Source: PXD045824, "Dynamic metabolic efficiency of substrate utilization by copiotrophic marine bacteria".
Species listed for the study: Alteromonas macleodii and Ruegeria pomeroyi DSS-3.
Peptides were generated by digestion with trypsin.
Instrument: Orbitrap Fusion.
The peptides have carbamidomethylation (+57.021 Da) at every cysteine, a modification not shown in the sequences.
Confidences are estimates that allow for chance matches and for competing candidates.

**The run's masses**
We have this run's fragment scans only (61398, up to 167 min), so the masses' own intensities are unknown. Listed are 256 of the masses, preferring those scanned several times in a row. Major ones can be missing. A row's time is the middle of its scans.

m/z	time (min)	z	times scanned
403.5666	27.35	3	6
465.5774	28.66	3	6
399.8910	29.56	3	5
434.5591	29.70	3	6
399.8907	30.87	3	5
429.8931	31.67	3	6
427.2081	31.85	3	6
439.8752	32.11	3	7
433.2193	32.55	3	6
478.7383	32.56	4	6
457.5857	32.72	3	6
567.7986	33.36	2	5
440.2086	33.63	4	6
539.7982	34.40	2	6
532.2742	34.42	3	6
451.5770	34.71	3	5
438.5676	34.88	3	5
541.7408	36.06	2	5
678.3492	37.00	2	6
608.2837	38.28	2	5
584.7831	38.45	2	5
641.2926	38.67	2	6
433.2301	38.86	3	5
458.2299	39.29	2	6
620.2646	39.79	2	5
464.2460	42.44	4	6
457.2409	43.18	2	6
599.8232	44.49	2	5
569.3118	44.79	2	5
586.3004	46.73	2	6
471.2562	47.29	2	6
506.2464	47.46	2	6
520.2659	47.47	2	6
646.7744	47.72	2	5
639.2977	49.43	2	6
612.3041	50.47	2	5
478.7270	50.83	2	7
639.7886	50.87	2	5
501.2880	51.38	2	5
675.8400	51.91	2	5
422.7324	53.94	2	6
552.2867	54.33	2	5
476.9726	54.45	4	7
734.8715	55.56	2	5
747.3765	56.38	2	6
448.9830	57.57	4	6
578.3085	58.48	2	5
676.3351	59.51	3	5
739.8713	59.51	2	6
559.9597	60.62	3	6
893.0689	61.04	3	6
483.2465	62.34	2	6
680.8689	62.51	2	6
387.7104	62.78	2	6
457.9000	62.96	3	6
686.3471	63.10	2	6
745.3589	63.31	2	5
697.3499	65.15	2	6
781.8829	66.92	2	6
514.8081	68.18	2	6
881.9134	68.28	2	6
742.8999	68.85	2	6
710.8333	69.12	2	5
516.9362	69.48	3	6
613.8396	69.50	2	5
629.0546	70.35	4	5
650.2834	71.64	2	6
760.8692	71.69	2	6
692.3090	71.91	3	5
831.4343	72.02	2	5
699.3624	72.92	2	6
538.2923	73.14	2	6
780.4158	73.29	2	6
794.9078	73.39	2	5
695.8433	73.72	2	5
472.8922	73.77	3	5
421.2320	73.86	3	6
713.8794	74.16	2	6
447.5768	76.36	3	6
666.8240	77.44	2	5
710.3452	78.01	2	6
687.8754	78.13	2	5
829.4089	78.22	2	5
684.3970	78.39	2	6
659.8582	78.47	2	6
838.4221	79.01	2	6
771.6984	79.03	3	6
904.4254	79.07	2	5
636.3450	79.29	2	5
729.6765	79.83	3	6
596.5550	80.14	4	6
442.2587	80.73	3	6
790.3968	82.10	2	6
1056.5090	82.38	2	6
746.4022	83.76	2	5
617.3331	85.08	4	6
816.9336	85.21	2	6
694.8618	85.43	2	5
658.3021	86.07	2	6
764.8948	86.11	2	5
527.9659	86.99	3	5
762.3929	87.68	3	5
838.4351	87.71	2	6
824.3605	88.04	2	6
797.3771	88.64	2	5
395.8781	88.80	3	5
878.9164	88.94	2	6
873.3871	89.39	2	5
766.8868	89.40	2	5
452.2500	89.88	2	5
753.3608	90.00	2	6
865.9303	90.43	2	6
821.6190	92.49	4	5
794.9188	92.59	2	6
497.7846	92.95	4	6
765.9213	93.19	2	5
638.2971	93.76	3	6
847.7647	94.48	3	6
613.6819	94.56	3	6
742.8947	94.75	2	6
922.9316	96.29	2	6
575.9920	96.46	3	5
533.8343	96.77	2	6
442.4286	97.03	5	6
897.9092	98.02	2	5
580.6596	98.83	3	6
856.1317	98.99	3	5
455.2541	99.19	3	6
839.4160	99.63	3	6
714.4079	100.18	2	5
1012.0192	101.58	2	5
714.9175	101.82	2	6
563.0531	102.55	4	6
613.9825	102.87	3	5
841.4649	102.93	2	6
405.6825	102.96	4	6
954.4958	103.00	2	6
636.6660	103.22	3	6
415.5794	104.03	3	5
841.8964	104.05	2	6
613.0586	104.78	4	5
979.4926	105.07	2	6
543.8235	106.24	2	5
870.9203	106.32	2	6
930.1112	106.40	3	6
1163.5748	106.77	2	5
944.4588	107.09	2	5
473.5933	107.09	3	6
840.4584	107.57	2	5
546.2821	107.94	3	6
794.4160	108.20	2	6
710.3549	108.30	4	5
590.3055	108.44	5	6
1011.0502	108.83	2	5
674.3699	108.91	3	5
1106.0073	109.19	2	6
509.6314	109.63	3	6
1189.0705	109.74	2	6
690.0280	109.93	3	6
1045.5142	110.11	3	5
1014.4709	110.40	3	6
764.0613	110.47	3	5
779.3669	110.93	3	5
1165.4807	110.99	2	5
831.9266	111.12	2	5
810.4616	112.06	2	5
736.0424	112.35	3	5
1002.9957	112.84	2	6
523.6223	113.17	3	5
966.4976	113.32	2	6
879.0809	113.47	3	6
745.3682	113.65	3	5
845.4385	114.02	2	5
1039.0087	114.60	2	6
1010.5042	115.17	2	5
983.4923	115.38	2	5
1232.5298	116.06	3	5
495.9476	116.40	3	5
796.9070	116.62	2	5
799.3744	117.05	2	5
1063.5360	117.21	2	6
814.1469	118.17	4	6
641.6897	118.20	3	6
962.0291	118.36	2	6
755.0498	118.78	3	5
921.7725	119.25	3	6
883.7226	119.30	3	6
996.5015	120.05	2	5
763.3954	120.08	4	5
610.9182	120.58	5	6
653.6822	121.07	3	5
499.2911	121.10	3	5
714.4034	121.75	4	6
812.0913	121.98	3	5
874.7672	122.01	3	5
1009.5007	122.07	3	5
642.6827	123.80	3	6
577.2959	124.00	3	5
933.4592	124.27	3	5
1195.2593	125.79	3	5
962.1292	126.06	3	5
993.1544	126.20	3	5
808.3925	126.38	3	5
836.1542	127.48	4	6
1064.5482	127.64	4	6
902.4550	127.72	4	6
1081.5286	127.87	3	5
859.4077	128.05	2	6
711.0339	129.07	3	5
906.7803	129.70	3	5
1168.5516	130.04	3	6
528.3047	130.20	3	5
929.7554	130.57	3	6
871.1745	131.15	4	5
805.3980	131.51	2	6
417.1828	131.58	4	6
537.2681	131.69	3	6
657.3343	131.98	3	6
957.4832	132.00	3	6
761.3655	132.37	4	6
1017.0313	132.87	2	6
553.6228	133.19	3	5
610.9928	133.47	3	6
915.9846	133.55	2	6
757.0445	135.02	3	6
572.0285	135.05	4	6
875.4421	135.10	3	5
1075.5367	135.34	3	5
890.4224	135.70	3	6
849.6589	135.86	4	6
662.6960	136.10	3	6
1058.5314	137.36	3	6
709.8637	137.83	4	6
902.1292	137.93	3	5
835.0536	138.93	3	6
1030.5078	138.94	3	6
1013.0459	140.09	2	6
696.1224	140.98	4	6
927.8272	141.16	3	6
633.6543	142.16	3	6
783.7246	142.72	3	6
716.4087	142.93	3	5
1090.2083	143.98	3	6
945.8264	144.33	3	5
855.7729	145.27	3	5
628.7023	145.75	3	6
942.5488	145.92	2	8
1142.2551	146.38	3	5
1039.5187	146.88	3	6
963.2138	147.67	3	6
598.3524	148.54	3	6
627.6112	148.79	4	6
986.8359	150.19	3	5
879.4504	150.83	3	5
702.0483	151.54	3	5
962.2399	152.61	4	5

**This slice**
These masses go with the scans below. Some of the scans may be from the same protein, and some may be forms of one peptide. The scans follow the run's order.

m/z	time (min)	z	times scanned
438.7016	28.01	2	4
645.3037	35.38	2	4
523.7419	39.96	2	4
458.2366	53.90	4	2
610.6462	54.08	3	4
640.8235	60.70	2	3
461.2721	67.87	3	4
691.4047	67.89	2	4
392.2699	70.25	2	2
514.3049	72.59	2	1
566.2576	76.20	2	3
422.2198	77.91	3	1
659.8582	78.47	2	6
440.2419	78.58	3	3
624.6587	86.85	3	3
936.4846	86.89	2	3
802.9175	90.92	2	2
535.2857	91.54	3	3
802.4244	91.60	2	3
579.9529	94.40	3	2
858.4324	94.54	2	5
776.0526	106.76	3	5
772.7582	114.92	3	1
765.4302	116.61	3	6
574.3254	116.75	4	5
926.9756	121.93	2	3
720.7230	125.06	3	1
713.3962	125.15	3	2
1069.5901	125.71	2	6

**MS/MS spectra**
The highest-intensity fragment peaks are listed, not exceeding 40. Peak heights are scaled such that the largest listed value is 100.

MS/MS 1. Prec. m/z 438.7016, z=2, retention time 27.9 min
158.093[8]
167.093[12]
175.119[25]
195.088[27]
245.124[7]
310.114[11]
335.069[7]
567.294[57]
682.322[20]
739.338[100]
Ranked matches:
* HGDSFASR - almost certain
Labelled peaks: 158.093 is y1-NH3, 167.093 is a2, 175.119 is y1, 195.088 is b2, 245.124 is y2-NH3, 310.114 is b3, 567.294 is y5, 682.322 is y6, 739.338 is y7

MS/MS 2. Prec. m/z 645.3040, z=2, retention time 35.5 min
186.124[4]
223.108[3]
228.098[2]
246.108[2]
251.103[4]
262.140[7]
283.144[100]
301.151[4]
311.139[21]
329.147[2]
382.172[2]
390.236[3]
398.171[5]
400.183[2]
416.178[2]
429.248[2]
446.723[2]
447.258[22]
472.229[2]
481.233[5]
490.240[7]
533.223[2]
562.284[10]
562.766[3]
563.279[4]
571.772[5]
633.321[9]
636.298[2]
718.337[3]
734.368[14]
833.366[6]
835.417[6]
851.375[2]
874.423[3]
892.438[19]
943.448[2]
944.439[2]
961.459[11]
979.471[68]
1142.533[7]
Ranked matches:
* FYSGTTADGKDK - almost certain
Labelled peaks: 186.124 is internal GK, 223.108 is internal YS-CO, 228.098 is internal SGT-H2O, 246.108 is internal SGT, 251.103 is internal YS, 262.140 is y2, 283.144 is a2, 301.151 is internal DGK, 311.139 is b2, 390.236 is y3, 398.171 is b3, 416.178 is internal DGKD, 429.248 is y4-H2O, 446.723 is y9++, 447.258 is y4, 481.233 is y10-H2O++, 490.240 is y10++, 562.284 is y5, 562.766 is y11-H2O++, 571.772 is y11++, 633.321 is y6, 636.298 is parent-H2O++, 734.368 is y7, 835.417 is y8, 874.423 is y9-H2O, 892.438 is y9, 961.459 is y10-H2O, 979.471 is y10, 1142.533 is y11

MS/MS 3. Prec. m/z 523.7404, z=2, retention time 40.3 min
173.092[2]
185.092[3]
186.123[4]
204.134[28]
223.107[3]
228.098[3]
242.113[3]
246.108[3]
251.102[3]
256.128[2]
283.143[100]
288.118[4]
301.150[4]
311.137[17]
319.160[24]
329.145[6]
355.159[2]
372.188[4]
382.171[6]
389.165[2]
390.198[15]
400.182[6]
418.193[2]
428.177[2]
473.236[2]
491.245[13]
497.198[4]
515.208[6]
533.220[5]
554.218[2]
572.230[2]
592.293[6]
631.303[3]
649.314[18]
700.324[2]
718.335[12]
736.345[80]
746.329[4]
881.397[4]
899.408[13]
Compared with scan 2, the neutral mass is about 243.13 Da lighter. The peaks in common include that scan's b2. Moved by the same mass: scan 2's y4 to 204.134 (y2 here), y5 to 319.160 (y3 here), y6 to 390.198 (y4 here), y7 to 491.245 (y5 here), y8 to 592.293 (y6 here).
Ranked matches:
* FYSGTTADGK - almost certain
Labelled peaks: 173.092 is internal TA, 186.123 is y2-H2O, 204.134 is y2, 223.107 is internal YS-CO, 228.098 is internal SGT-H2O, 246.108 is internal SGT, 251.102 is internal YS, 283.143 is a2, 288.118 is internal TAD, 301.150 is y3-H2O, 311.137 is b2, 319.160 is y3, 372.188 is y4-H2O, 389.165 is internal TTAD, 390.198 is y4, 473.236 is y5-H2O, 491.245 is y5, 592.293 is y6, 631.303 is y7-H2O, 649.314 is y7, 718.335 is y8-H2O, 736.345 is y8, 881.397 is y9-H2O, 899.408 is y9

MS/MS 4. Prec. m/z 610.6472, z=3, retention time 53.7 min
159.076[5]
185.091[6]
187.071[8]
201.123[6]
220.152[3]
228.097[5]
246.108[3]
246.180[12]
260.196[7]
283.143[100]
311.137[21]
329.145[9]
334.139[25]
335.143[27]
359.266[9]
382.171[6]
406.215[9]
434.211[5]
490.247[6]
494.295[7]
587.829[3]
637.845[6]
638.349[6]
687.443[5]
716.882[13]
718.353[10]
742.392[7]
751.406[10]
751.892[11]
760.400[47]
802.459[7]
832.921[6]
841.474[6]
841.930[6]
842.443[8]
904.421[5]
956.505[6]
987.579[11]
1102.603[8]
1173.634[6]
Relative to scan 2, this peptide measures about 540.33 Da heavier. Recurring here: that scan's b2. Shifted by that mass, divided by the ion's charge: scan 2's y2 to 802.459 (y7 here), y4 to 987.579 (y9 here), y5 to 1102.603 (y10 here), y6 to 1173.634 (y11 here), y9++ to 716.882 (y14++ here).
Ranked matches:
* FYSGTTADGKDKAELVK - almost certain
Labelled peaks: 159.076 is internal GT, 187.071 is internal AD, 228.097 is internal SGT-H2O, 246.108 is internal SGT, 246.180 is y2, 283.143 is a2, 311.137 is b2, 359.266 is y3, 494.295 is y9++, 637.845 is y12++, 638.349 is y12++ isotope, 687.443 is y6, 716.882 is y14++, 751.892 is y15-NH3++, 760.400 is y15++, 802.459 is y7, 832.921 is y16-H2O++, 841.930 is y16++, 987.579 is y9, 1102.603 is y10, 1173.634 is y11

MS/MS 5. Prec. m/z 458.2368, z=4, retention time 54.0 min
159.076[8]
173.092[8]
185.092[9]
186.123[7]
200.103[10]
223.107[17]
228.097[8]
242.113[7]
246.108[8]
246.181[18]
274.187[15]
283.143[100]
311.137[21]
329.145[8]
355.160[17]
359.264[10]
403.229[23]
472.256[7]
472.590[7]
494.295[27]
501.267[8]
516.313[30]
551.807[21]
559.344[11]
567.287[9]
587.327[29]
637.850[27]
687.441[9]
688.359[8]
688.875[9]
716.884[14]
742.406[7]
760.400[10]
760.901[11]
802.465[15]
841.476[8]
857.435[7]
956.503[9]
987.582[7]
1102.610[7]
Same neutral mass as scan 4, in a different charge state and at about the same time. The peaks in common include scan 4's y6, y7, y9, y9++, y10, y12++, y14++ and y15++.
Ranked matches:
* FYSGTTADGKDKAELVK - almost certain
Labelled peaks: 159.076 is internal GT, 173.092 is internal TA, 186.123 is internal GK, 228.097 is internal SGT-H2O, 246.108 is internal SGT, 246.181 is y2, 283.143 is a2, 311.137 is b2, 359.264 is y3, 494.295 is y9++, 551.807 is y10++, 559.344 is y5, 587.327 is y11++, 637.850 is y12++, 687.441 is y6, 716.884 is y14++, 760.400 is y15++, 760.901 is y15++ isotope, 802.465 is y7, 987.582 is y9, 1102.610 is y10

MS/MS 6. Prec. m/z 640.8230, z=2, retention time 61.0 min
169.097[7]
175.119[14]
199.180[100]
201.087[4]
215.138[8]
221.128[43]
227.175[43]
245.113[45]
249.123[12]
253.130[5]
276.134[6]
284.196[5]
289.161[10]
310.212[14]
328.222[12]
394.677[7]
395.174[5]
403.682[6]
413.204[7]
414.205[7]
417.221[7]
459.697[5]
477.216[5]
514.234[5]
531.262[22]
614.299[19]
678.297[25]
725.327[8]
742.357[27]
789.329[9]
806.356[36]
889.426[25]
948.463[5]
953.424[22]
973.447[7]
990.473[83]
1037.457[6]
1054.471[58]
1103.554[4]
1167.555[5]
Ranked matches:
* IITFQM[Oxidation]NQNR - almost certain
Labelled peaks: 175.119 is y1, 199.180 is a2, 215.138 is internal IT, 221.128 is internal TF-CO, 227.175 is b2, 249.123 is internal TF, 276.134 is internal FQ, 289.161 is y2, 310.212 is b3-H2O, 328.222 is b3, 403.682 is y6++, 417.221 is y3, 477.216 is y7++, 514.234 is y4-NH3, 531.262 is y4, 614.299 is y5-CH4SO, 678.297 is y5, 742.357 is y6-CH4SO, 789.329 is y6-NH3, 806.356 is y6, 889.426 is y7-CH4SO, 953.424 is y7, 990.473 is y8-CH4SO, 1054.471 is y8, 1103.554 is y9-CH4SO, 1167.555 is y9

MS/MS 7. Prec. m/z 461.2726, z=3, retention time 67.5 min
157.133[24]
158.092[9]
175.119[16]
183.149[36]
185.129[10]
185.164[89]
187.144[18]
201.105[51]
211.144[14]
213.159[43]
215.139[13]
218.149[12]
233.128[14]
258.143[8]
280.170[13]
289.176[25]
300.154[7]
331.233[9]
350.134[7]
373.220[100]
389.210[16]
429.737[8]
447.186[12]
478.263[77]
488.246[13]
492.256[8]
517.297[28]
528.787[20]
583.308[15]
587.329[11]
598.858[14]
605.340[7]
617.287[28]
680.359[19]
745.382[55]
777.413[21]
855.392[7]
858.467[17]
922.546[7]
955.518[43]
Ranked matches:
* IVLTPIKEDPTR - almost certain
Labelled peaks: 158.092 is y1-NH3, 175.119 is y1, 183.149 is internal PI-CO, 185.164 is a2, 187.144 is internal LT-CO, 211.144 is internal PI, 213.159 is b2, 215.139 is internal LT, 258.143 is internal KE, 373.220 is y3, 429.737 is y7++, 478.263 is y8++, 488.246 is y4, 528.787 is y9++, 583.308 is internal PIKED, 617.287 is y5, 745.382 is y6, 858.467 is y7, 955.518 is y8
Likely co-fragmented peptide: GPVHTIPYGEIAK [z=3] - 218.149 is y2, 331.233 is y3, 492.256 is b5, 517.297 is y5, 605.340 is b6, 680.359 is y6, 777.413 is y7

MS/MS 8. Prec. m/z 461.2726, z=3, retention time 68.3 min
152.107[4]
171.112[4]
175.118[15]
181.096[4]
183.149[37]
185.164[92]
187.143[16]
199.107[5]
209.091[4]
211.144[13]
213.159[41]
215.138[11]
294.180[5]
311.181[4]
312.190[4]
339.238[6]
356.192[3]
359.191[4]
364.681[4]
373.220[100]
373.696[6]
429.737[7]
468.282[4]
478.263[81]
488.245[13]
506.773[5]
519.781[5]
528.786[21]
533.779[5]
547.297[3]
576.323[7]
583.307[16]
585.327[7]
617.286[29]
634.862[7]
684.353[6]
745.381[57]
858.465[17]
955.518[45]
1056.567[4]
Same precursor as scan 7. Recurring here: that scan's y4, y5, y6, y7, y7++, y8, y8++ and y9++.
Ranked matches:
* IVLTPIKEDPTR - almost certain
Labelled peaks: 171.112 is internal TP-CO, 175.118 is y1, 181.096 is internal TP-H2O, 183.149 is internal PI-CO, 185.164 is a2, 187.143 is internal LT-CO, 199.107 is internal TP, 211.144 is internal PI, 213.159 is b2, 215.138 is internal LT, 294.180 is internal LTP-H2O, 312.190 is internal LTP, 339.238 is internal PIK, 356.192 is y3-NH3, 364.681 is y6-NH3++, 373.220 is y3, 429.737 is y7++, 468.282 is internal PIKE, 478.263 is y8++, 488.245 is y4, 519.781 is y9-H2O++, 528.786 is y9++, 576.323 is y10-H2O++, 583.307 is internal PIKED, 585.327 is y10++, 617.286 is y5, 634.862 is y11++, 745.381 is y6, 858.465 is y7, 955.518 is y8, 1056.567 is y9

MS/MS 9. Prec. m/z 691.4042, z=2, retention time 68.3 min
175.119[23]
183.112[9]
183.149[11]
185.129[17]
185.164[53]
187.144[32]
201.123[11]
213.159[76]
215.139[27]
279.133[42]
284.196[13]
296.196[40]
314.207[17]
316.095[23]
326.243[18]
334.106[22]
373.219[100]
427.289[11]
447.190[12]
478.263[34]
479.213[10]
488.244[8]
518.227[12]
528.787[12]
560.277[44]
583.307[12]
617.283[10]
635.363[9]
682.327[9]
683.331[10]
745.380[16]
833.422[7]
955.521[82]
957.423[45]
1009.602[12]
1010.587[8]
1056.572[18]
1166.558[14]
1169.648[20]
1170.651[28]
The same neutral mass as scan 7, in a different charge state. Shared peaks include scan 7's y1, y3, y4, y5, y6, y8, y8++ and y9++.
Ranked matches:
* IVLTPIKEDPTR - almost certain
Labelled peaks: 175.119 is y1, 185.164 is a2, 187.144 is internal LT-CO, 213.159 is b2, 215.139 is internal LT, 296.196 is internal VLT-H2O, 314.207 is internal VLT, 326.243 is b3, 373.219 is y3, 427.289 is b4, 478.263 is y8++, 488.244 is y4, 528.787 is y9++, 583.307 is internal PIKED, 617.283 is y5, 745.380 is y6, 955.521 is y8, 1009.602 is b9, 1056.572 is y9, 1169.648 is y10, 1170.651 is y10 isotope

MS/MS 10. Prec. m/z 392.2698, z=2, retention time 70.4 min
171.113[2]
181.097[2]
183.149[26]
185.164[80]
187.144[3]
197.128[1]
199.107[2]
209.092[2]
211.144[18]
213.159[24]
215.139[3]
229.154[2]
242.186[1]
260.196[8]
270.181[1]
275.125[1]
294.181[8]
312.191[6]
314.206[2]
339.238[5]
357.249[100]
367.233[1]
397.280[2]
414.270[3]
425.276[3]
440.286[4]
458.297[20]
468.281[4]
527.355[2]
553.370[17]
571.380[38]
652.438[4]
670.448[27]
Against scan 9, this peptide measures about 598.27 Da lighter. The peaks in common include that scan's b2. Moved by the same mass: scan 9's y8 to 357.249 (y3 here), y9 to 458.297 (y4 here), y10 to 571.380 (y5 here).
Ranked matches:
* IVLTPIK - almost certain
Labelled peaks: 171.113 is internal TP-CO, 181.097 is internal TP-H2O, 183.149 is internal PI-CO, 185.164 is a2, 187.144 is internal LT-CO, 197.128 is internal LT-H2O, 199.107 is internal TP, 211.144 is internal PI, 213.159 is b2, 215.139 is internal LT, 242.186 is y2-H2O, 260.196 is y2, 294.181 is internal LTP-H2O, 312.191 is internal LTP, 314.206 is internal VLT, 339.238 is y3-H2O, 357.249 is y3, 425.276 is internal LTPI, 440.286 is y4-H2O, 458.297 is y4, 553.370 is y5-H2O, 571.380 is y5, 652.438 is y6-H2O, 670.448 is y6

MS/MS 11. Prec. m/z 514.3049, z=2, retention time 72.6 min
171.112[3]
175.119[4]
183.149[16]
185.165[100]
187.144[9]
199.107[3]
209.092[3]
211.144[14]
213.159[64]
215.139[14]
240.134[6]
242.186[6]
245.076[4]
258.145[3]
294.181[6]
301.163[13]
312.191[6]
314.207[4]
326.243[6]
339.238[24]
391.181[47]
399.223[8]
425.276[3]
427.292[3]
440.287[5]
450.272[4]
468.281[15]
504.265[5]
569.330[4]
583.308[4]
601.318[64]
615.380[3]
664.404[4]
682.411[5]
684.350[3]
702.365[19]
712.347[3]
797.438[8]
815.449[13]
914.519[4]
Compared with scan 10, this peptide measures about 244.07 Da heavier. Shared peaks include scan 10's b2. Moved by the same mass: that scan's y2 to 504.265 (y4 here), y3 to 601.318 (y5 here), y4 to 702.365 (y6 here), y5 to 815.449 (y7 here), y6 to 914.519 (y8 here).
Ranked matches:
* IVLTPIKED - almost certain
Labelled peaks: 171.112 is internal TP-CO, 183.149 is internal PI-CO, 185.165 is a2, 187.144 is internal LT-CO, 199.107 is internal TP, 211.144 is internal PI, 213.159 is b2, 215.139 is internal LT, 240.134 is internal KE-H2O, 242.186 is internal IK, 245.076 is y2-H2O, 258.145 is internal KE, 294.181 is internal LTP-H2O, 301.163 is y5++, 312.191 is internal LTP, 314.207 is internal VLT, 326.243 is b3, 339.238 is internal PIK, 391.181 is y3, 399.223 is y7-H2O++, 425.276 is internal LTPI, 427.292 is b4, 440.287 is internal TPIK, 468.281 is internal PIKE, 504.265 is y4, 583.308 is y5-H2O, 601.318 is y5, 684.350 is y6-H2O, 702.365 is y6, 797.438 is y7-H2O, 815.449 is y7, 914.519 is y8

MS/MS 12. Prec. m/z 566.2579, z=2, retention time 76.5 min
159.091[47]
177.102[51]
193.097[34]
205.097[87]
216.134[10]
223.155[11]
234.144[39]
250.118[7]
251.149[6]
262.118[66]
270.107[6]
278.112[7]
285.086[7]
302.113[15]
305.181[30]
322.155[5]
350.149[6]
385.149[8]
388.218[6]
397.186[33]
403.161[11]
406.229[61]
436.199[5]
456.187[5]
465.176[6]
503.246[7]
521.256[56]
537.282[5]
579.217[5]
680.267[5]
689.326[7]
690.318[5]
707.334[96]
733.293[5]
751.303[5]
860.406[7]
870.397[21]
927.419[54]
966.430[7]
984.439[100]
Ranked matches:
* FGGYWDTASK - almost certain
Labelled peaks: 159.091 is imm. W, 177.102 is a2, 205.097 is b2, 216.134 is y2-H2O, 234.144 is y2, 262.118 is b3, 278.112 is internal GGY, 302.113 is internal WD, 305.181 is y3, 322.155 is internal YW-CO, 350.149 is internal YW, 385.149 is internal WDT-H2O, 388.218 is y4-H2O, 403.161 is internal WDT, 406.229 is y4, 465.176 is internal YWD, 503.246 is y5-H2O, 521.256 is y5, 689.326 is y6-H2O, 707.334 is y6, 870.397 is y7, 927.419 is y8, 966.430 is y9-H2O, 984.439 is y9

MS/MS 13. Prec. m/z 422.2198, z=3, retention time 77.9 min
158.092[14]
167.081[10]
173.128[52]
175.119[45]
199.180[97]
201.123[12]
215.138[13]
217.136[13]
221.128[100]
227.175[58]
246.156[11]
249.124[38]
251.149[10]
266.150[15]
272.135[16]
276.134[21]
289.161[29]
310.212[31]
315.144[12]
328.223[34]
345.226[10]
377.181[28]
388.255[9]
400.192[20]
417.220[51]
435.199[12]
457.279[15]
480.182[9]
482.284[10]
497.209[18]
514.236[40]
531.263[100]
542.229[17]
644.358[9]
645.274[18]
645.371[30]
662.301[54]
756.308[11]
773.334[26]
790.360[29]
Compared with scan 6, the neutral mass is about 15.99 Da lighter. Recurring here: scan 6's b2, b3, y1, y2, y3 and y4. Moved by the same mass: scan 6's y5 to 662.301, y6 to 790.360.
Ranked matches:
* IITFQMNQNR - almost certain
Labelled peaks: 158.092 is y1-NH3, 175.119 is y1, 199.180 is a2, 215.138 is internal IT, 221.128 is internal TF-CO, 227.175 is b2, 249.124 is internal TF, 272.135 is y2-NH3, 276.134 is internal FQ, 289.161 is y2, 310.212 is b3-H2O, 328.223 is b3, 377.181 is internal TFQ, 400.192 is y3-NH3, 417.220 is y3, 457.279 is b4-H2O, 514.236 is y4-NH3, 531.263 is y4, 645.274 is y5-NH3, 662.301 is y5, 773.334 is y6-NH3, 790.360 is y6

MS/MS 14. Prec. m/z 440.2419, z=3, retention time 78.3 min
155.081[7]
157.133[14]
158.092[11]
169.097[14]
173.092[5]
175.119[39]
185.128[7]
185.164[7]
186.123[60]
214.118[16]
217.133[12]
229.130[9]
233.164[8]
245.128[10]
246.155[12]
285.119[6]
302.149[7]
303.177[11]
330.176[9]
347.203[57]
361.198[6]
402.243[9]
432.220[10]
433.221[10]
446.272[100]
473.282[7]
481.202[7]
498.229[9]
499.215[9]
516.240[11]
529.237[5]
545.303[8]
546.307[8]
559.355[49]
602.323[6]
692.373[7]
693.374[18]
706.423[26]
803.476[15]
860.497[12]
Ranked matches:
* NVSGTGPFIVTAR - almost certain
Labelled peaks: 155.081 is internal GP, 158.092 is y1-NH3, 173.092 is internal TA, 175.119 is y1, 186.123 is a2, 214.118 is b2, 217.133 is internal PF-CO, 229.130 is y2-NH3, 245.128 is internal PF, 246.155 is y2, 302.149 is internal GPF, 330.176 is y3-NH3, 347.203 is y3, 402.243 is y7++, 446.272 is y4, 498.229 is b6-H2O, 499.215 is b6-NH3, 516.240 is b6, 559.355 is y5, 706.423 is y6, 803.476 is y7, 860.497 is y8

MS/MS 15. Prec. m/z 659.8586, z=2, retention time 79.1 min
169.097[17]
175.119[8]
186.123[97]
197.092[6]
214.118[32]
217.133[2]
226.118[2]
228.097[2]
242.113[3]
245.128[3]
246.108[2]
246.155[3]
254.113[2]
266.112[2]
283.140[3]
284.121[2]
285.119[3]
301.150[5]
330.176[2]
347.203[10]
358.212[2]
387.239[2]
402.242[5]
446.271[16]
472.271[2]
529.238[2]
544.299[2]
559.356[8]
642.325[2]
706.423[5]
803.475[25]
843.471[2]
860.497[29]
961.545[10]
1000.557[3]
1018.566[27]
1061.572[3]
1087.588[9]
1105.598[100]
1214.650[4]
The same neutral mass as scan 14, in a different charge state. The peaks in common include that scan's y2, y3, y4, y5, y6, y7, y7++ and y8.
Ranked matches:
* NVSGTGPFIVTAR - almost certain
Labelled peaks: 175.119 is y1, 186.123 is a2, 197.092 is b2-NH3, 214.118 is b2, 217.133 is internal PF-CO, 228.097 is internal SGT-H2O, 245.128 is internal PF, 246.108 is internal SGT, 246.155 is y2, 283.140 is b3-H2O, 284.121 is b3-NH3, 301.150 is b3, 330.176 is y3-NH3, 347.203 is y3, 358.212 is internal PFI, 402.242 is y7++, 446.271 is y4, 472.271 is y9-H2O++, 544.299 is y11-H2O++, 559.356 is y5, 706.423 is y6, 803.475 is y7, 843.471 is y8-NH3, 860.497 is y8, 961.545 is y9, 1000.557 is y10-H2O, 1018.566 is y10, 1087.588 is y11-H2O, 1105.598 is y11

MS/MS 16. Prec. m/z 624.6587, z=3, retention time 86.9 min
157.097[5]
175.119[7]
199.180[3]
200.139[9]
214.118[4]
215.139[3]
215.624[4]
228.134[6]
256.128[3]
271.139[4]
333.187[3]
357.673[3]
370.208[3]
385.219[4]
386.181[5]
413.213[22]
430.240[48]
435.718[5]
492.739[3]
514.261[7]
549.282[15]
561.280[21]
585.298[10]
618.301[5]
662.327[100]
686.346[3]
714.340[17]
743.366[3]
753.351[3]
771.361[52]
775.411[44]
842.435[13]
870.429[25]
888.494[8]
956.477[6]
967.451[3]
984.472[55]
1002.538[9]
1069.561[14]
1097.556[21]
Ranked matches:
* RVEEAEGVNLITMPGTR - almost certain
Labelled peaks: 157.097 is internal GV, 175.119 is y1, 200.139 is internal NL-CO, 214.118 is internal VN, 215.139 is internal IT, 215.624 is y4++, 228.134 is internal NL, 256.128 is internal PGT, 271.139 is internal GVN, 333.187 is y3, 357.673 is b6++, 385.219 is b3, 386.181 is b7++, 413.213 is y4-NH3, 430.240 is y4, 435.718 is b8++, 492.739 is b9++, 514.261 is b4, 549.282 is b10++, 561.280 is y5, 585.298 is b5, 662.327 is y6, 686.346 is a6, 714.340 is b6, 743.366 is a7, 753.351 is b7-H2O, 771.361 is b7, 775.411 is y7, 842.435 is a8, 870.429 is b8, 888.494 is y8, 956.477 is a9, 967.451 is b9-NH3, 984.472 is b9, 1002.538 is y9, 1069.561 is a10, 1097.556 is b10

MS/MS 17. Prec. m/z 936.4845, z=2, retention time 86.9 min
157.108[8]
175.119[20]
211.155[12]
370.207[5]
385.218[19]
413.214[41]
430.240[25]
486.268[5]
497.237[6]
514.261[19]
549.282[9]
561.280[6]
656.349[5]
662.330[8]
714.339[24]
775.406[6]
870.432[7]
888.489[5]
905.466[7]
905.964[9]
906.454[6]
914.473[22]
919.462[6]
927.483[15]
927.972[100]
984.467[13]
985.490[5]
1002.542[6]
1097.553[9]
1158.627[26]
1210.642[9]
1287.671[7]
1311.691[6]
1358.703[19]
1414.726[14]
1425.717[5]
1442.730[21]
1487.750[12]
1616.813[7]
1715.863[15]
The same neutral mass as scan 16, at another charge and at about the same time. Shared peaks include scan 16's b10++, y1, y4, y5, y6, y7, y8 and y9.
Ranked matches:
* RVEEAEGVNLITMPGTR - almost certain
Labelled peaks: 157.108 is y1-H2O, 175.119 is y1, 385.218 is b3, 413.214 is y4-NH3, 430.240 is y4, 486.268 is a4, 497.237 is b4-NH3, 514.261 is b4, 549.282 is b10++, 561.280 is y5, 656.349 is b12++, 662.330 is y6, 714.339 is b6, 775.406 is y7, 870.432 is b8, 888.489 is y8, 927.483 is parent-H2O++, 927.972 is parent-NH3++, 984.467 is b9, 1002.542 is y9, 1097.553 is b10, 1158.627 is y11, 1210.642 is b11, 1287.671 is y12, 1311.691 is b12, 1358.703 is y13, 1414.726 is a13, 1442.730 is b13, 1487.750 is y14, 1715.863 is y16

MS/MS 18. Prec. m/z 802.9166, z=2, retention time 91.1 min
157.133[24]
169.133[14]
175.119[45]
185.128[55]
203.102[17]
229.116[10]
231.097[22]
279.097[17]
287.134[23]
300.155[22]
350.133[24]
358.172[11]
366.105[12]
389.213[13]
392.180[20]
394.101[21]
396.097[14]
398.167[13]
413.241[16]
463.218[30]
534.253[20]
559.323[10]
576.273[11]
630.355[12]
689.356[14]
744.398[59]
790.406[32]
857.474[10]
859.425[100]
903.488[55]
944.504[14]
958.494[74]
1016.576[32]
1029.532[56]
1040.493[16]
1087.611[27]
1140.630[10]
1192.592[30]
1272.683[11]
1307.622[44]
Ranked matches:
* LAIDYAVN[Deamidated]NAGIVDR - almost certain
Labelled peaks: 157.133 is a2, 175.119 is y1, 185.128 is b2, 229.116 is internal ID, 279.097 is internal DY, 300.155 is internal AID, 350.133 is internal DYA, 389.213 is y3, 392.180 is internal IDY, 413.241 is b4, 463.218 is internal AIDY, 559.323 is y5, 630.355 is y6, 744.398 is y7, 859.425 is y8, 958.494 is y9, 1029.532 is y10, 1192.592 is y11, 1307.622 is y12

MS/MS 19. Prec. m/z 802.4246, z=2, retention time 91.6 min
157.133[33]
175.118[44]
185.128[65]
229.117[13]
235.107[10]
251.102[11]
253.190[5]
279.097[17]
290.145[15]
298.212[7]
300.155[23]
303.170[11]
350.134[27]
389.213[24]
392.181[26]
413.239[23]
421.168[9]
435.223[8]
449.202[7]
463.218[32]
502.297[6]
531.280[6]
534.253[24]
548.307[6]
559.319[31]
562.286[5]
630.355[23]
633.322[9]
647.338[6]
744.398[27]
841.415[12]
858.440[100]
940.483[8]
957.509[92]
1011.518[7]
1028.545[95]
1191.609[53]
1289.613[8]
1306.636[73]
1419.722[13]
Against scan 18, the neutral mass is about 0.98 Da lighter. Shared peaks include scan 18's b2, b4, y1, y3, y5, y6 and y7. Moved by the same mass: scan 18's y8 to 858.440, y9 to 957.509, y10 to 1028.545, y11 to 1191.609, y12 to 1306.636.
Ranked matches:
* LAIDYAVNNAGIVDR - almost certain
Labelled peaks: 157.133 is a2, 175.118 is y1, 185.128 is b2, 229.117 is internal ID, 235.107 is internal YA, 251.102 is internal DY-CO, 279.097 is internal DY, 290.145 is y2, 298.212 is b3, 300.155 is internal AID, 350.134 is internal DYA, 389.213 is y3, 392.181 is internal IDY, 413.239 is b4, 449.202 is internal DYAV, 463.218 is internal AIDY, 502.297 is y4, 559.319 is y5, 630.355 is y6, 647.338 is b6, 744.398 is y7, 841.415 is y8-NH3, 858.440 is y8, 940.483 is y9-NH3, 957.509 is y9, 1011.518 is y10-NH3, 1028.545 is y10, 1191.609 is y11, 1289.613 is y12-NH3, 1306.636 is y12, 1419.722 is y13

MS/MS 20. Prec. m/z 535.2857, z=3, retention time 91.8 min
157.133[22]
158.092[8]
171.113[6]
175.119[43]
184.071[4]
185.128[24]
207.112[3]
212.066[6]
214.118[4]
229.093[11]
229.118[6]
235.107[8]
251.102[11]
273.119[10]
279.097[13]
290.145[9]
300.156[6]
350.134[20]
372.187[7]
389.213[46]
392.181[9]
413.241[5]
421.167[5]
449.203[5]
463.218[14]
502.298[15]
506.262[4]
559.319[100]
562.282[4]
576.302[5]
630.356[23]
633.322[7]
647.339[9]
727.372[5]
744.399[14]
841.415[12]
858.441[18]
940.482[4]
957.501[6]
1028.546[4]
The same neutral mass as scan 19, in a different charge state and at about the same time. Recurring here: scan 19's y3, y4, y5, y6, y7, y8, y9 and y10.
Ranked matches:
* LAIDYAVNNAGIVDR - almost certain
Labelled peaks: 157.133 is a2, 158.092 is y1-NH3, 171.113 is internal AV, 175.119 is y1, 185.128 is b2, 207.112 is internal YA-CO, 214.118 is internal VN, 229.093 is internal NN, 229.118 is internal ID, 235.107 is internal YA, 251.102 is internal DY-CO, 273.119 is y2-NH3, 279.097 is internal DY, 290.145 is y2, 300.156 is internal AID, 350.134 is internal DYA, 372.187 is y3-NH3, 389.213 is y3, 392.181 is internal IDY, 413.241 is b4, 449.203 is internal DYAV, 463.218 is internal AIDY, 502.298 is y4, 506.262 is y10-NH3++, 559.319 is y5, 576.302 is b5, 630.356 is y6, 647.339 is b6, 727.372 is y7-NH3, 744.399 is y7, 841.415 is y8-NH3, 858.441 is y8, 940.482 is y9-NH3, 957.501 is y9, 1028.546 is y10

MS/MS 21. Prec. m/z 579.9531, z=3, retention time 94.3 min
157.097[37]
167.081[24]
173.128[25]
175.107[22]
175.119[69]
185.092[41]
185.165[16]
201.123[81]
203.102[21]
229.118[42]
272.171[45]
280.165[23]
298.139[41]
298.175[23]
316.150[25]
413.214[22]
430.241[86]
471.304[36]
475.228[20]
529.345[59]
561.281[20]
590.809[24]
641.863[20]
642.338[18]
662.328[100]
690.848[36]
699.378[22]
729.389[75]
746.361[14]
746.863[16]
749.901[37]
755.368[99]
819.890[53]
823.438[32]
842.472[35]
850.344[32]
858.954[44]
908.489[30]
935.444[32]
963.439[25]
Compared with scan 16, this peptide measures about 134.12 Da lighter. Shared peaks include that scan's y1, y4, y5 and y6. Shifted by that mass: scan 16's b10 to 963.439 (b9 here).
Ranked matches:
* VEEAEGVNLITMPGTR and a sodium ion in place of a proton (+21.982 Da), position not fixed by the fragments - highly likely
Labelled peaks: 157.097 is internal GV, 175.119 is y1, 201.123 is a2, 229.118 is b2, 413.214 is y4-NH3, 430.241 is y4, 561.281 is y5, 662.328 is y6, 690.848 is y13++, 746.361 is y14-H2O++, 746.863 is y14-NH3++, 755.368 is y14++, 819.890 is y15++, 935.444 is a9, 963.439 is b9

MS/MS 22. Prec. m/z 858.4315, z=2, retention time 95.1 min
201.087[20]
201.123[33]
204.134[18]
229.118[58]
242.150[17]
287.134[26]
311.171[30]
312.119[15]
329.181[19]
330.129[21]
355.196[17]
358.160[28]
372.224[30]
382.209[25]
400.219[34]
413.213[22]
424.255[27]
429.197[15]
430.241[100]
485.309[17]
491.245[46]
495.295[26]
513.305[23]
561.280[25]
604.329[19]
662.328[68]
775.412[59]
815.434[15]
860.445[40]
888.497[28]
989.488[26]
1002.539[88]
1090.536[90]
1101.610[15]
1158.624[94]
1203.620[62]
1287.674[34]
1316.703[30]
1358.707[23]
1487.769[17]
Relative to scan 21, this peptide measures about 21.99 Da lighter. The peaks in common include that scan's b2, y4, y5 and y6.
Ranked matches:
* VEEAEGVNLITMPGTR - almost certain
Labelled peaks: 201.087 is internal EA, 201.123 is a2, 229.118 is b2, 312.119 is internal EEA-H2O, 330.129 is internal EEA, 358.160 is b3, 413.213 is y4-NH3, 429.197 is b4, 430.241 is y4, 561.280 is y5, 662.328 is y6, 775.412 is y7, 888.497 is y8, 1002.539 is y9, 1101.610 is y10, 1158.624 is y11, 1287.674 is y12, 1358.707 is y13
Likely co-fragmented peptide: ASAGLLITEGAQISAEGK [z=2] - 204.134 is y2, 287.134 is b4, 400.219 is b5, 491.245 is y5, 513.305 is b6, 604.329 is y6, 860.445 is y9, 989.488 is y10, 1090.536 is y11, 1203.620 is y12, 1316.703 is y13

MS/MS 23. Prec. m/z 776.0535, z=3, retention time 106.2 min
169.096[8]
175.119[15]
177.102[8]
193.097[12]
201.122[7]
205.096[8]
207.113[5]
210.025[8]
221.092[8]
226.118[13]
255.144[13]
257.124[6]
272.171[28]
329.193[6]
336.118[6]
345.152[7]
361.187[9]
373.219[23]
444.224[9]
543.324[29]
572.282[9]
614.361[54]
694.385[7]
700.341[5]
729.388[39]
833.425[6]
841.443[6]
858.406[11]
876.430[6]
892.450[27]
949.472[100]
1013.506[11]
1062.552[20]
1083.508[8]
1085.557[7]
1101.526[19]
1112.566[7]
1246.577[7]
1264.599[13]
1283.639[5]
Ranked matches:
* GFGTVGAQASPAGYLGYDAGLTPR - almost certain
Labelled peaks: 169.096 is internal PA, 175.119 is y1, 177.102 is a2, 193.097 is internal GY-CO, 201.122 is internal TV, 205.096 is b2, 221.092 is internal GY, 226.118 is internal PAG, 255.144 is y2-NH3, 257.124 is internal GAQ, 272.171 is y2, 336.118 is internal GYD, 345.152 is b4-H2O, 373.219 is y3, 444.224 is b5-H2O, 543.324 is y5, 572.282 is b7-H2O, 614.361 is y6, 700.341 is b8-H2O, 729.388 is y7, 858.406 is b10-H2O, 892.450 is y8, 949.472 is y9, 1062.552 is y10, 1101.526 is b13, 1246.577 is b14-H2O, 1264.599 is b14

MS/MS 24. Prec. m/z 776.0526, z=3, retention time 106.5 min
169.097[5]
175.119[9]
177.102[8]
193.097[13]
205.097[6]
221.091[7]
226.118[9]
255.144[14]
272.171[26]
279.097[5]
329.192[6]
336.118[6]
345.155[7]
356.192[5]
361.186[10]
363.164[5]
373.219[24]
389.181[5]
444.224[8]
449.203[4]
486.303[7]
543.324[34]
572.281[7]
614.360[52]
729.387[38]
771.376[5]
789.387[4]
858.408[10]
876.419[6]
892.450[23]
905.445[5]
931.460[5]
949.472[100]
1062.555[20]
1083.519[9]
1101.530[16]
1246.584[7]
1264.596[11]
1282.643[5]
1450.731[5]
Same precursor as scan 23 and at about the same time. Recurring here: scan 23's y2, y3, y5, y6, y7, y8, y9 and y10.
Ranked matches:
* GFGTVGAQASPAGYLGYDAGLTPR - almost certain
Labelled peaks: 169.097 is internal PA, 175.119 is y1, 177.102 is a2, 193.097 is internal GY-CO, 205.097 is b2, 221.091 is internal GY, 226.118 is internal PAG, 255.144 is y2-NH3, 272.171 is y2, 279.097 is internal YD, 336.118 is internal GYD, 345.155 is b4-H2O, 356.192 is y3-NH3, 363.164 is b4, 373.219 is y3, 389.181 is internal PAGY, 444.224 is b5-H2O, 449.203 is internal LGYD, 486.303 is y4, 543.324 is y5, 572.281 is b7-H2O, 614.360 is y6, 729.387 is y7, 771.376 is b9-H2O, 789.387 is b9, 858.408 is b10-H2O, 876.419 is b10, 892.450 is y8, 931.460 is y9-H2O, 949.472 is y9, 1062.555 is y10, 1083.519 is b13-H2O, 1101.530 is b13, 1246.584 is b14-H2O, 1264.596 is b14, 1282.643 is y12, 1450.731 is y14

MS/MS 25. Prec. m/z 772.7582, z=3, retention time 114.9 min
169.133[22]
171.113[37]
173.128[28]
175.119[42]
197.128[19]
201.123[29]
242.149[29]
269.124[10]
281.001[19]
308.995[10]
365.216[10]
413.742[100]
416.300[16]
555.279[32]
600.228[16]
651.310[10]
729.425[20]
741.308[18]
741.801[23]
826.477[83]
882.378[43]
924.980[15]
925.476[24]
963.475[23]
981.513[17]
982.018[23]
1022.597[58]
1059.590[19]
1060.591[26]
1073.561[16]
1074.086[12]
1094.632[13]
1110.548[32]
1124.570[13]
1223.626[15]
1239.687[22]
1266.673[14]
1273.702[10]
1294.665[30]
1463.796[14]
Ranked matches:
* VAALLSGDVDFIAPVPPTDLKR, carrying a sodium ion in place of a proton (+21.982 Da) at an undetermined site - highly likely
Labelled peaks: 169.133 is internal PV-CO, 171.113 is b2, 173.128 is internal LS-CO, 175.119 is y1, 197.128 is internal PV, 201.123 is internal LS, 242.149 is b3, 365.216 is y6++, 413.742 is y7++, 416.300 is y3, 729.425 is y6, 924.980 is y17++, 925.476 is y17++ isotope, 963.475 is b10, 981.513 is y18++, 982.018 is y18++ isotope, 1022.597 is y9, 1110.548 is b11, 1223.626 is b12, 1266.673 is a13, 1294.665 is b13

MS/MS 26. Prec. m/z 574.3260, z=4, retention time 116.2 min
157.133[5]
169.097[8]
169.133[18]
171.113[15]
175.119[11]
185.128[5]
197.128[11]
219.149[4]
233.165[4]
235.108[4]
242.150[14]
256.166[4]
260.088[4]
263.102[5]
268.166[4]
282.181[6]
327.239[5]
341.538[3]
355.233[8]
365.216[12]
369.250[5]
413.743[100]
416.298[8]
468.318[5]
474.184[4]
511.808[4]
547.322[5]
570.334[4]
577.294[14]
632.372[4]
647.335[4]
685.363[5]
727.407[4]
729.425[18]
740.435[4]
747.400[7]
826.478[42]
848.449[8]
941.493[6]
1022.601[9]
Relative to scan 25, this peptide measures about 21.98 Da lighter. The peaks in common include scan 25's b2, b3, y1, y3, y6, y6++, y7++ and y9. Moved by the same mass: scan 25's b10 to 941.493.
Ranked matches:
* VAALLSGDVDFIAPVPPTDLKR - almost certain
Labelled peaks: 157.133 is internal AL-CO, 169.097 is internal AP, 169.133 is internal PV-CO, 171.113 is b2, 175.119 is y1, 185.128 is internal AL, 197.128 is internal PV, 235.108 is internal DF-CO, 242.150 is b3, 256.166 is internal AAL, 260.088 is internal SGD, 263.102 is internal DF, 268.166 is internal APV, 282.181 is internal IAP, 327.239 is a4, 341.538 is y9+++, 355.233 is b4, 365.216 is y6++, 369.250 is internal AALL, 413.743 is y7++, 416.298 is y3, 468.318 is b5, 511.808 is y9++, 547.322 is y10++, 632.372 is y5, 729.425 is y6, 941.493 is b10, 1022.601 is y9

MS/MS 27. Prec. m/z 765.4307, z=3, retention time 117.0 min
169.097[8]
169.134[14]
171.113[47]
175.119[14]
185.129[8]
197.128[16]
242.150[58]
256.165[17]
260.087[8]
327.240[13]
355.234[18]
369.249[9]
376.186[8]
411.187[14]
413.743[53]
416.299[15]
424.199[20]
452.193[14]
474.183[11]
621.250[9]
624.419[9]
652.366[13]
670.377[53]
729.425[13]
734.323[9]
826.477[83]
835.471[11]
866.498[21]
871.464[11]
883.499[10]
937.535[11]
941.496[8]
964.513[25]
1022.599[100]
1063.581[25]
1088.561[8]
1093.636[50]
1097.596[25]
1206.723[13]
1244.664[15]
The same neutral mass as scan 26, at another charge. Recurring here: scan 26's b3, b4, b10, y1, y3, y6, y7++ and y9.
Ranked matches:
* VAALLSGDVDFIAPVPPTDLKR - almost certain
Labelled peaks: 169.097 is internal AP, 169.134 is internal PV-CO, 171.113 is b2, 175.119 is y1, 185.129 is internal AL, 197.128 is internal PV, 242.150 is b3, 256.165 is internal AAL, 260.087 is internal SGD, 327.240 is a4, 355.234 is b4, 369.249 is internal AALL, 376.186 is internal DFI, 411.187 is internal PPTD, 413.743 is y7++, 416.299 is y3, 652.366 is internal PPTDLK, 729.425 is y6, 941.496 is b10, 1022.599 is y9, 1088.561 is b11, 1093.636 is y10, 1206.723 is y11

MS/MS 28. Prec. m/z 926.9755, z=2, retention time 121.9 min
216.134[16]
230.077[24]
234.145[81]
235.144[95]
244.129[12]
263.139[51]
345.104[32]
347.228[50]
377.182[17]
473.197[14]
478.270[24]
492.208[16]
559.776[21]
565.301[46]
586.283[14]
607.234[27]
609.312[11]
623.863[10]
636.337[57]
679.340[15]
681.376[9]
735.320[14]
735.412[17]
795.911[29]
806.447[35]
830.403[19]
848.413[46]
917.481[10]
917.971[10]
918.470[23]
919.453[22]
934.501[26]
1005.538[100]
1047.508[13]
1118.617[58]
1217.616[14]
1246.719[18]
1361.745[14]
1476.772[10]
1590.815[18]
Ranked matches:
* YVNDDKIAQAVASMLSK - almost certain
Labelled peaks: 216.134 is y2-H2O, 230.077 is internal ND, 234.145 is y2, 235.144 is a2, 244.129 is internal DK, 263.139 is b2, 345.104 is internal NDD, 347.228 is y3, 377.182 is b3, 473.197 is internal NDDK, 478.270 is y4, 492.208 is b4, 559.776 is b10++, 565.301 is y5, 607.234 is b5, 609.312 is b11++, 623.863 is y12++, 636.337 is y6, 679.340 is b13-H2O++, 681.376 is y13++, 735.412 is y7, 795.911 is y15++, 806.447 is y8, 830.403 is b7-H2O, 848.413 is b7, 917.481 is y9-NH3, 917.971 is parent-H2O++, 918.470 is parent-NH3++, 919.453 is b8, 934.501 is y9, 1005.538 is y10, 1047.508 is b9, 1118.617 is y11, 1217.616 is b11, 1246.719 is y12, 1361.745 is y13, 1476.772 is y14, 1590.815 is y15

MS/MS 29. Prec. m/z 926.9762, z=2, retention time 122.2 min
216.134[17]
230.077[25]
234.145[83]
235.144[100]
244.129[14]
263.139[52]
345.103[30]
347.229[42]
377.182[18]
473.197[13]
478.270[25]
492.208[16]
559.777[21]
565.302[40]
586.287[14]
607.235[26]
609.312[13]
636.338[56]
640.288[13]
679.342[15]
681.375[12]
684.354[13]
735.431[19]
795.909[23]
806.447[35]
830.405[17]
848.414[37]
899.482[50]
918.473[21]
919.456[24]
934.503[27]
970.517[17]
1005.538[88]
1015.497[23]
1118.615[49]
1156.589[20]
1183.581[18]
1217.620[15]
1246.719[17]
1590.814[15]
The same precursor as scan 28 and at about the same time. Shared peaks include that scan's y8, y9, y10, y11, y12, y13++, y15 and y15++.
Ranked matches:
* YVNDDKIAQAVASMLSK - almost certain
Labelled peaks: 216.134 is y2-H2O, 230.077 is internal ND, 234.145 is y2, 235.144 is a2, 244.129 is internal DK, 263.139 is b2, 345.103 is internal NDD, 347.229 is y3, 377.182 is b3, 473.197 is internal NDDK, 478.270 is y4, 492.208 is b4, 559.777 is b10++, 565.302 is y5, 607.235 is b5, 609.312 is b11++, 636.338 is y6, 679.342 is b13-H2O++, 681.375 is y13++, 795.909 is y15++, 806.447 is y8, 830.405 is b7-H2O, 848.414 is b7, 919.456 is b8, 934.503 is y9, 1005.538 is y10, 1118.615 is y11, 1217.620 is b11, 1246.719 is y12, 1590.814 is y15

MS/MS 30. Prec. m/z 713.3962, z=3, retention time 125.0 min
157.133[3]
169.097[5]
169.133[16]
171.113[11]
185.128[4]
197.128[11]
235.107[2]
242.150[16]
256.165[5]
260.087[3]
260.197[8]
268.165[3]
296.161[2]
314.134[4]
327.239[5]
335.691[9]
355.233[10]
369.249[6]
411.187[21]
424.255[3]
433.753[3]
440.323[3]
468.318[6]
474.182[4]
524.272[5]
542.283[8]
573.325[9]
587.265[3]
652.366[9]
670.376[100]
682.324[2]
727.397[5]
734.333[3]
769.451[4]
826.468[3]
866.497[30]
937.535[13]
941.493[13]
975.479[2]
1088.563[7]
Relative to scan 27, this peptide measures about 156.10 Da lighter. Recurring here: scan 27's b2, b3, b4, b10 and b11. Moved by the same mass, divided by the ion's charge: that scan's y3 to 260.197 (y2 here), y6 to 573.325 (y5 here), y7++ to 335.691 (y6++ here), y9 to 866.497 (y8 here), y10 to 937.535 (y9 here).
Ranked matches:
* VAALLSGDVDFIAPVPPTDLK - almost certain
Labelled peaks: 157.133 is internal AL-CO, 169.097 is internal AP, 169.133 is internal PV-CO, 171.113 is b2, 185.128 is internal AL, 197.128 is internal PV, 242.150 is b3, 256.165 is internal AAL, 260.087 is internal SGD, 260.197 is y2, 268.165 is internal APV, 296.161 is internal PPT, 314.134 is internal PTD, 327.239 is a4, 335.691 is y6++, 355.233 is b4, 369.249 is internal AALL, 411.187 is internal PPTD, 433.753 is y8++, 440.323 is a5, 468.318 is b5, 524.272 is internal PPTDL, 573.325 is y5, 652.366 is y6-H2O, 670.376 is y6, 727.397 is b8, 769.451 is y7, 826.468 is b9, 866.497 is y8, 937.535 is y9, 941.493 is b10, 1088.563 is b11

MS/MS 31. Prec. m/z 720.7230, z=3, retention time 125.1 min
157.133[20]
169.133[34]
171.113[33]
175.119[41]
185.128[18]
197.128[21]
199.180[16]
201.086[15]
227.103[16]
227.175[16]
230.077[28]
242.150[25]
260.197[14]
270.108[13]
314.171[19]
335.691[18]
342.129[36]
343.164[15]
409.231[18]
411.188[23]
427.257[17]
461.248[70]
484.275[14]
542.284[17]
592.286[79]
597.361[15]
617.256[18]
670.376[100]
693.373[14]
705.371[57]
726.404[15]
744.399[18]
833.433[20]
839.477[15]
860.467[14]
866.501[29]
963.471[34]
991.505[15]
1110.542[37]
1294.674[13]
Ranked matches:
* VAALLSGDVDFIAPVPPTDLK, carrying a sodium ion in place of a proton (+21.982 Da) at an undetermined site - about even
Labelled peaks: 171.113 is b2, 242.150 is b3, 260.197 is y2, 335.691 is y6++, 411.188 is internal PPTD, 670.376 is y6, 866.501 is y8, 963.471 is b10, 1110.542 is b11, 1294.674 is b13

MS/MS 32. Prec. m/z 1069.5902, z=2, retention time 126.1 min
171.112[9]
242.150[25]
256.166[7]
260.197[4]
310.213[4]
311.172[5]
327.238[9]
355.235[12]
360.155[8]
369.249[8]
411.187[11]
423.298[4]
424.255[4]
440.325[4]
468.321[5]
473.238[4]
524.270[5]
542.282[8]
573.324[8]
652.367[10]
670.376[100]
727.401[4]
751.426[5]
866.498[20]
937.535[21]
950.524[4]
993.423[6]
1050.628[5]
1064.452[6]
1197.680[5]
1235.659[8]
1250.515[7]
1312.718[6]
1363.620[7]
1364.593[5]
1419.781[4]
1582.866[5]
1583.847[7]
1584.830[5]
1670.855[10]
The same neutral mass as scan 30, in a different charge state. Shared peaks include that scan's b4, b5, b8, y2, y5, y6, y8 and y9.
Ranked matches:
* VAALLSGDVDFIAPVPPTDLK - almost certain
Labelled peaks: 171.112 is b2, 242.150 is b3, 256.166 is internal AAL, 260.197 is y2, 327.238 is a4, 355.235 is b4, 369.249 is internal AALL, 411.187 is internal PPTD, 440.325 is a5, 468.321 is b5, 524.270 is internal PPTDL, 573.324 is y5, 652.367 is y6-H2O, 670.376 is y6, 727.401 is b8, 751.426 is y7-H2O, 866.498 is y8, 937.535 is y9, 1050.628 is y10, 1197.680 is y11, 1312.718 is y12, 1583.847 is y15, 1670.855 is y16

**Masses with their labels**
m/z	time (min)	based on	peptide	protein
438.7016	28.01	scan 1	HGDSFASR	Oligopeptide/dipeptide ABC transporter, periplasmic substrate-binding protein (Q5LLZ1)
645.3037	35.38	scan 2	FYSGTTADGKDK	Oligopeptide/dipeptide ABC transporter, periplasmic substrate-binding protein (Q5LLZ1)
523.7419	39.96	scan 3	FYSGTTADGK	Oligopeptide/dipeptide ABC transporter, periplasmic substrate-binding protein (Q5LLZ1)
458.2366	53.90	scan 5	FYSGTTADGKDKAELVK	Oligopeptide/dipeptide ABC transporter, periplasmic substrate-binding protein (Q5LLZ1)
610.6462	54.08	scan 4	FYSGTTADGKDKAELVK	Oligopeptide/dipeptide ABC transporter, periplasmic substrate-binding protein (Q5LLZ1)
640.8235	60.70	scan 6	IITFQM[Oxidation]NQNR	Oligopeptide/dipeptide ABC transporter, periplasmic substrate-binding protein (Q5LLZ1)
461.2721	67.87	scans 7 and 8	IVLTPIKEDPTR	Oligopeptide/dipeptide ABC transporter, periplasmic substrate-binding protein (Q5LLZ1)
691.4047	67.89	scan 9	IVLTPIKEDPTR	Oligopeptide/dipeptide ABC transporter, periplasmic substrate-binding protein (Q5LLZ1)
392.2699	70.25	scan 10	IVLTPIK	Oligopeptide/dipeptide ABC transporter, periplasmic substrate-binding protein (Q5LLZ1)
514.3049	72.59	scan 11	IVLTPIKED	Oligopeptide/dipeptide ABC transporter, periplasmic substrate-binding protein (Q5LLZ1)
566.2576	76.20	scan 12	FGGYWDTASK	Oligopeptide/dipeptide ABC transporter, periplasmic substrate-binding protein (Q5LLZ1)
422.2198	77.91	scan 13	IITFQMNQNR	Oligopeptide/dipeptide ABC transporter, periplasmic substrate-binding protein (Q5LLZ1)
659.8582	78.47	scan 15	NVSGTGPFIVTAR	Oligopeptide/dipeptide ABC transporter, periplasmic substrate-binding protein (Q5LLZ1)
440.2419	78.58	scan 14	NVSGTGPFIVTAR	Oligopeptide/dipeptide ABC transporter, periplasmic substrate-binding protein (Q5LLZ1)
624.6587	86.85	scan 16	RVEEAEGVNLITMPGTR	Oligopeptide/dipeptide ABC transporter, periplasmic substrate-binding protein (Q5LLZ1)
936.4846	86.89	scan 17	RVEEAEGVNLITMPGTR	Oligopeptide/dipeptide ABC transporter, periplasmic substrate-binding protein (Q5LLZ1)
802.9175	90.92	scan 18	LAIDYAVN[Deamidated]NAGIVDR	Oligopeptide/dipeptide ABC transporter, periplasmic substrate-binding protein (Q5LLZ1)
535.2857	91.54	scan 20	LAIDYAVNNAGIVDR	Oligopeptide/dipeptide ABC transporter, periplasmic substrate-binding protein (Q5LLZ1)
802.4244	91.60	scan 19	LAIDYAVNNAGIVDR	Oligopeptide/dipeptide ABC transporter, periplasmic substrate-binding protein (Q5LLZ1)
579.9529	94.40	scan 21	VEEAEGVNLITMPGTR and a sodium ion in place of a proton (+21.982 Da), position not fixed by the fragments	Oligopeptide/dipeptide ABC transporter, periplasmic substrate-binding protein (Q5LLZ1)
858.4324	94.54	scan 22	VEEAEGVNLITMPGTR	Oligopeptide/dipeptide ABC transporter, periplasmic substrate-binding protein (Q5LLZ1)
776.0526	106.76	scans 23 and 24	GFGTVGAQASPAGYLGYDAGLTPR	Oligopeptide/dipeptide ABC transporter, periplasmic substrate-binding protein (Q5LLZ1)
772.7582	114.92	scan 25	VAALLSGDVDFIAPVPPTDLKR, carrying a sodium ion in place of a proton (+21.982 Da) at an undetermined site	Oligopeptide/dipeptide ABC transporter, periplasmic substrate-binding protein (Q5LLZ1)
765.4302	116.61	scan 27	VAALLSGDVDFIAPVPPTDLKR	Oligopeptide/dipeptide ABC transporter, periplasmic substrate-binding protein (Q5LLZ1)
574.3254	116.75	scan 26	VAALLSGDVDFIAPVPPTDLKR	Oligopeptide/dipeptide ABC transporter, periplasmic substrate-binding protein (Q5LLZ1)
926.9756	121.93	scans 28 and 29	YVNDDKIAQAVASMLSK	Oligopeptide/dipeptide ABC transporter, periplasmic substrate-binding protein (Q5LLZ1)
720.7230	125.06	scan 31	VAALLSGDVDFIAPVPPTDLK plus a sodium ion in place of a proton (+21.982 Da), site not determined (only a guess)	Oligopeptide/dipeptide ABC transporter, periplasmic substrate-binding protein (Q5LLZ1), if the peptide is right
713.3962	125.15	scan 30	VAALLSGDVDFIAPVPPTDLK	Oligopeptide/dipeptide ABC transporter, periplasmic substrate-binding protein (Q5LLZ1)
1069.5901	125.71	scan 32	VAALLSGDVDFIAPVPPTDLK	Oligopeptide/dipeptide ABC transporter, periplasmic substrate-binding protein (Q5LLZ1)

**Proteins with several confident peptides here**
- Scans 1, 2, 3, 4, 5, 6, 7, 8, 9, 10, 11, 12, 13, 14, 15, 16, 17, 18, 19, 20, 21, 22, 23, 24, 25, 26, 27, 28, 29, 30 and 32: 17 peptides of Oligopeptide/dipeptide ABC transporter, periplasmic substrate-binding protein (SPO3774, Q5LLZ1). These scans cover residues 162-199, 210-219, 225-284, 295-309, 313-336 and 366-382 of its 519 residues. Scan 31 may belong here too.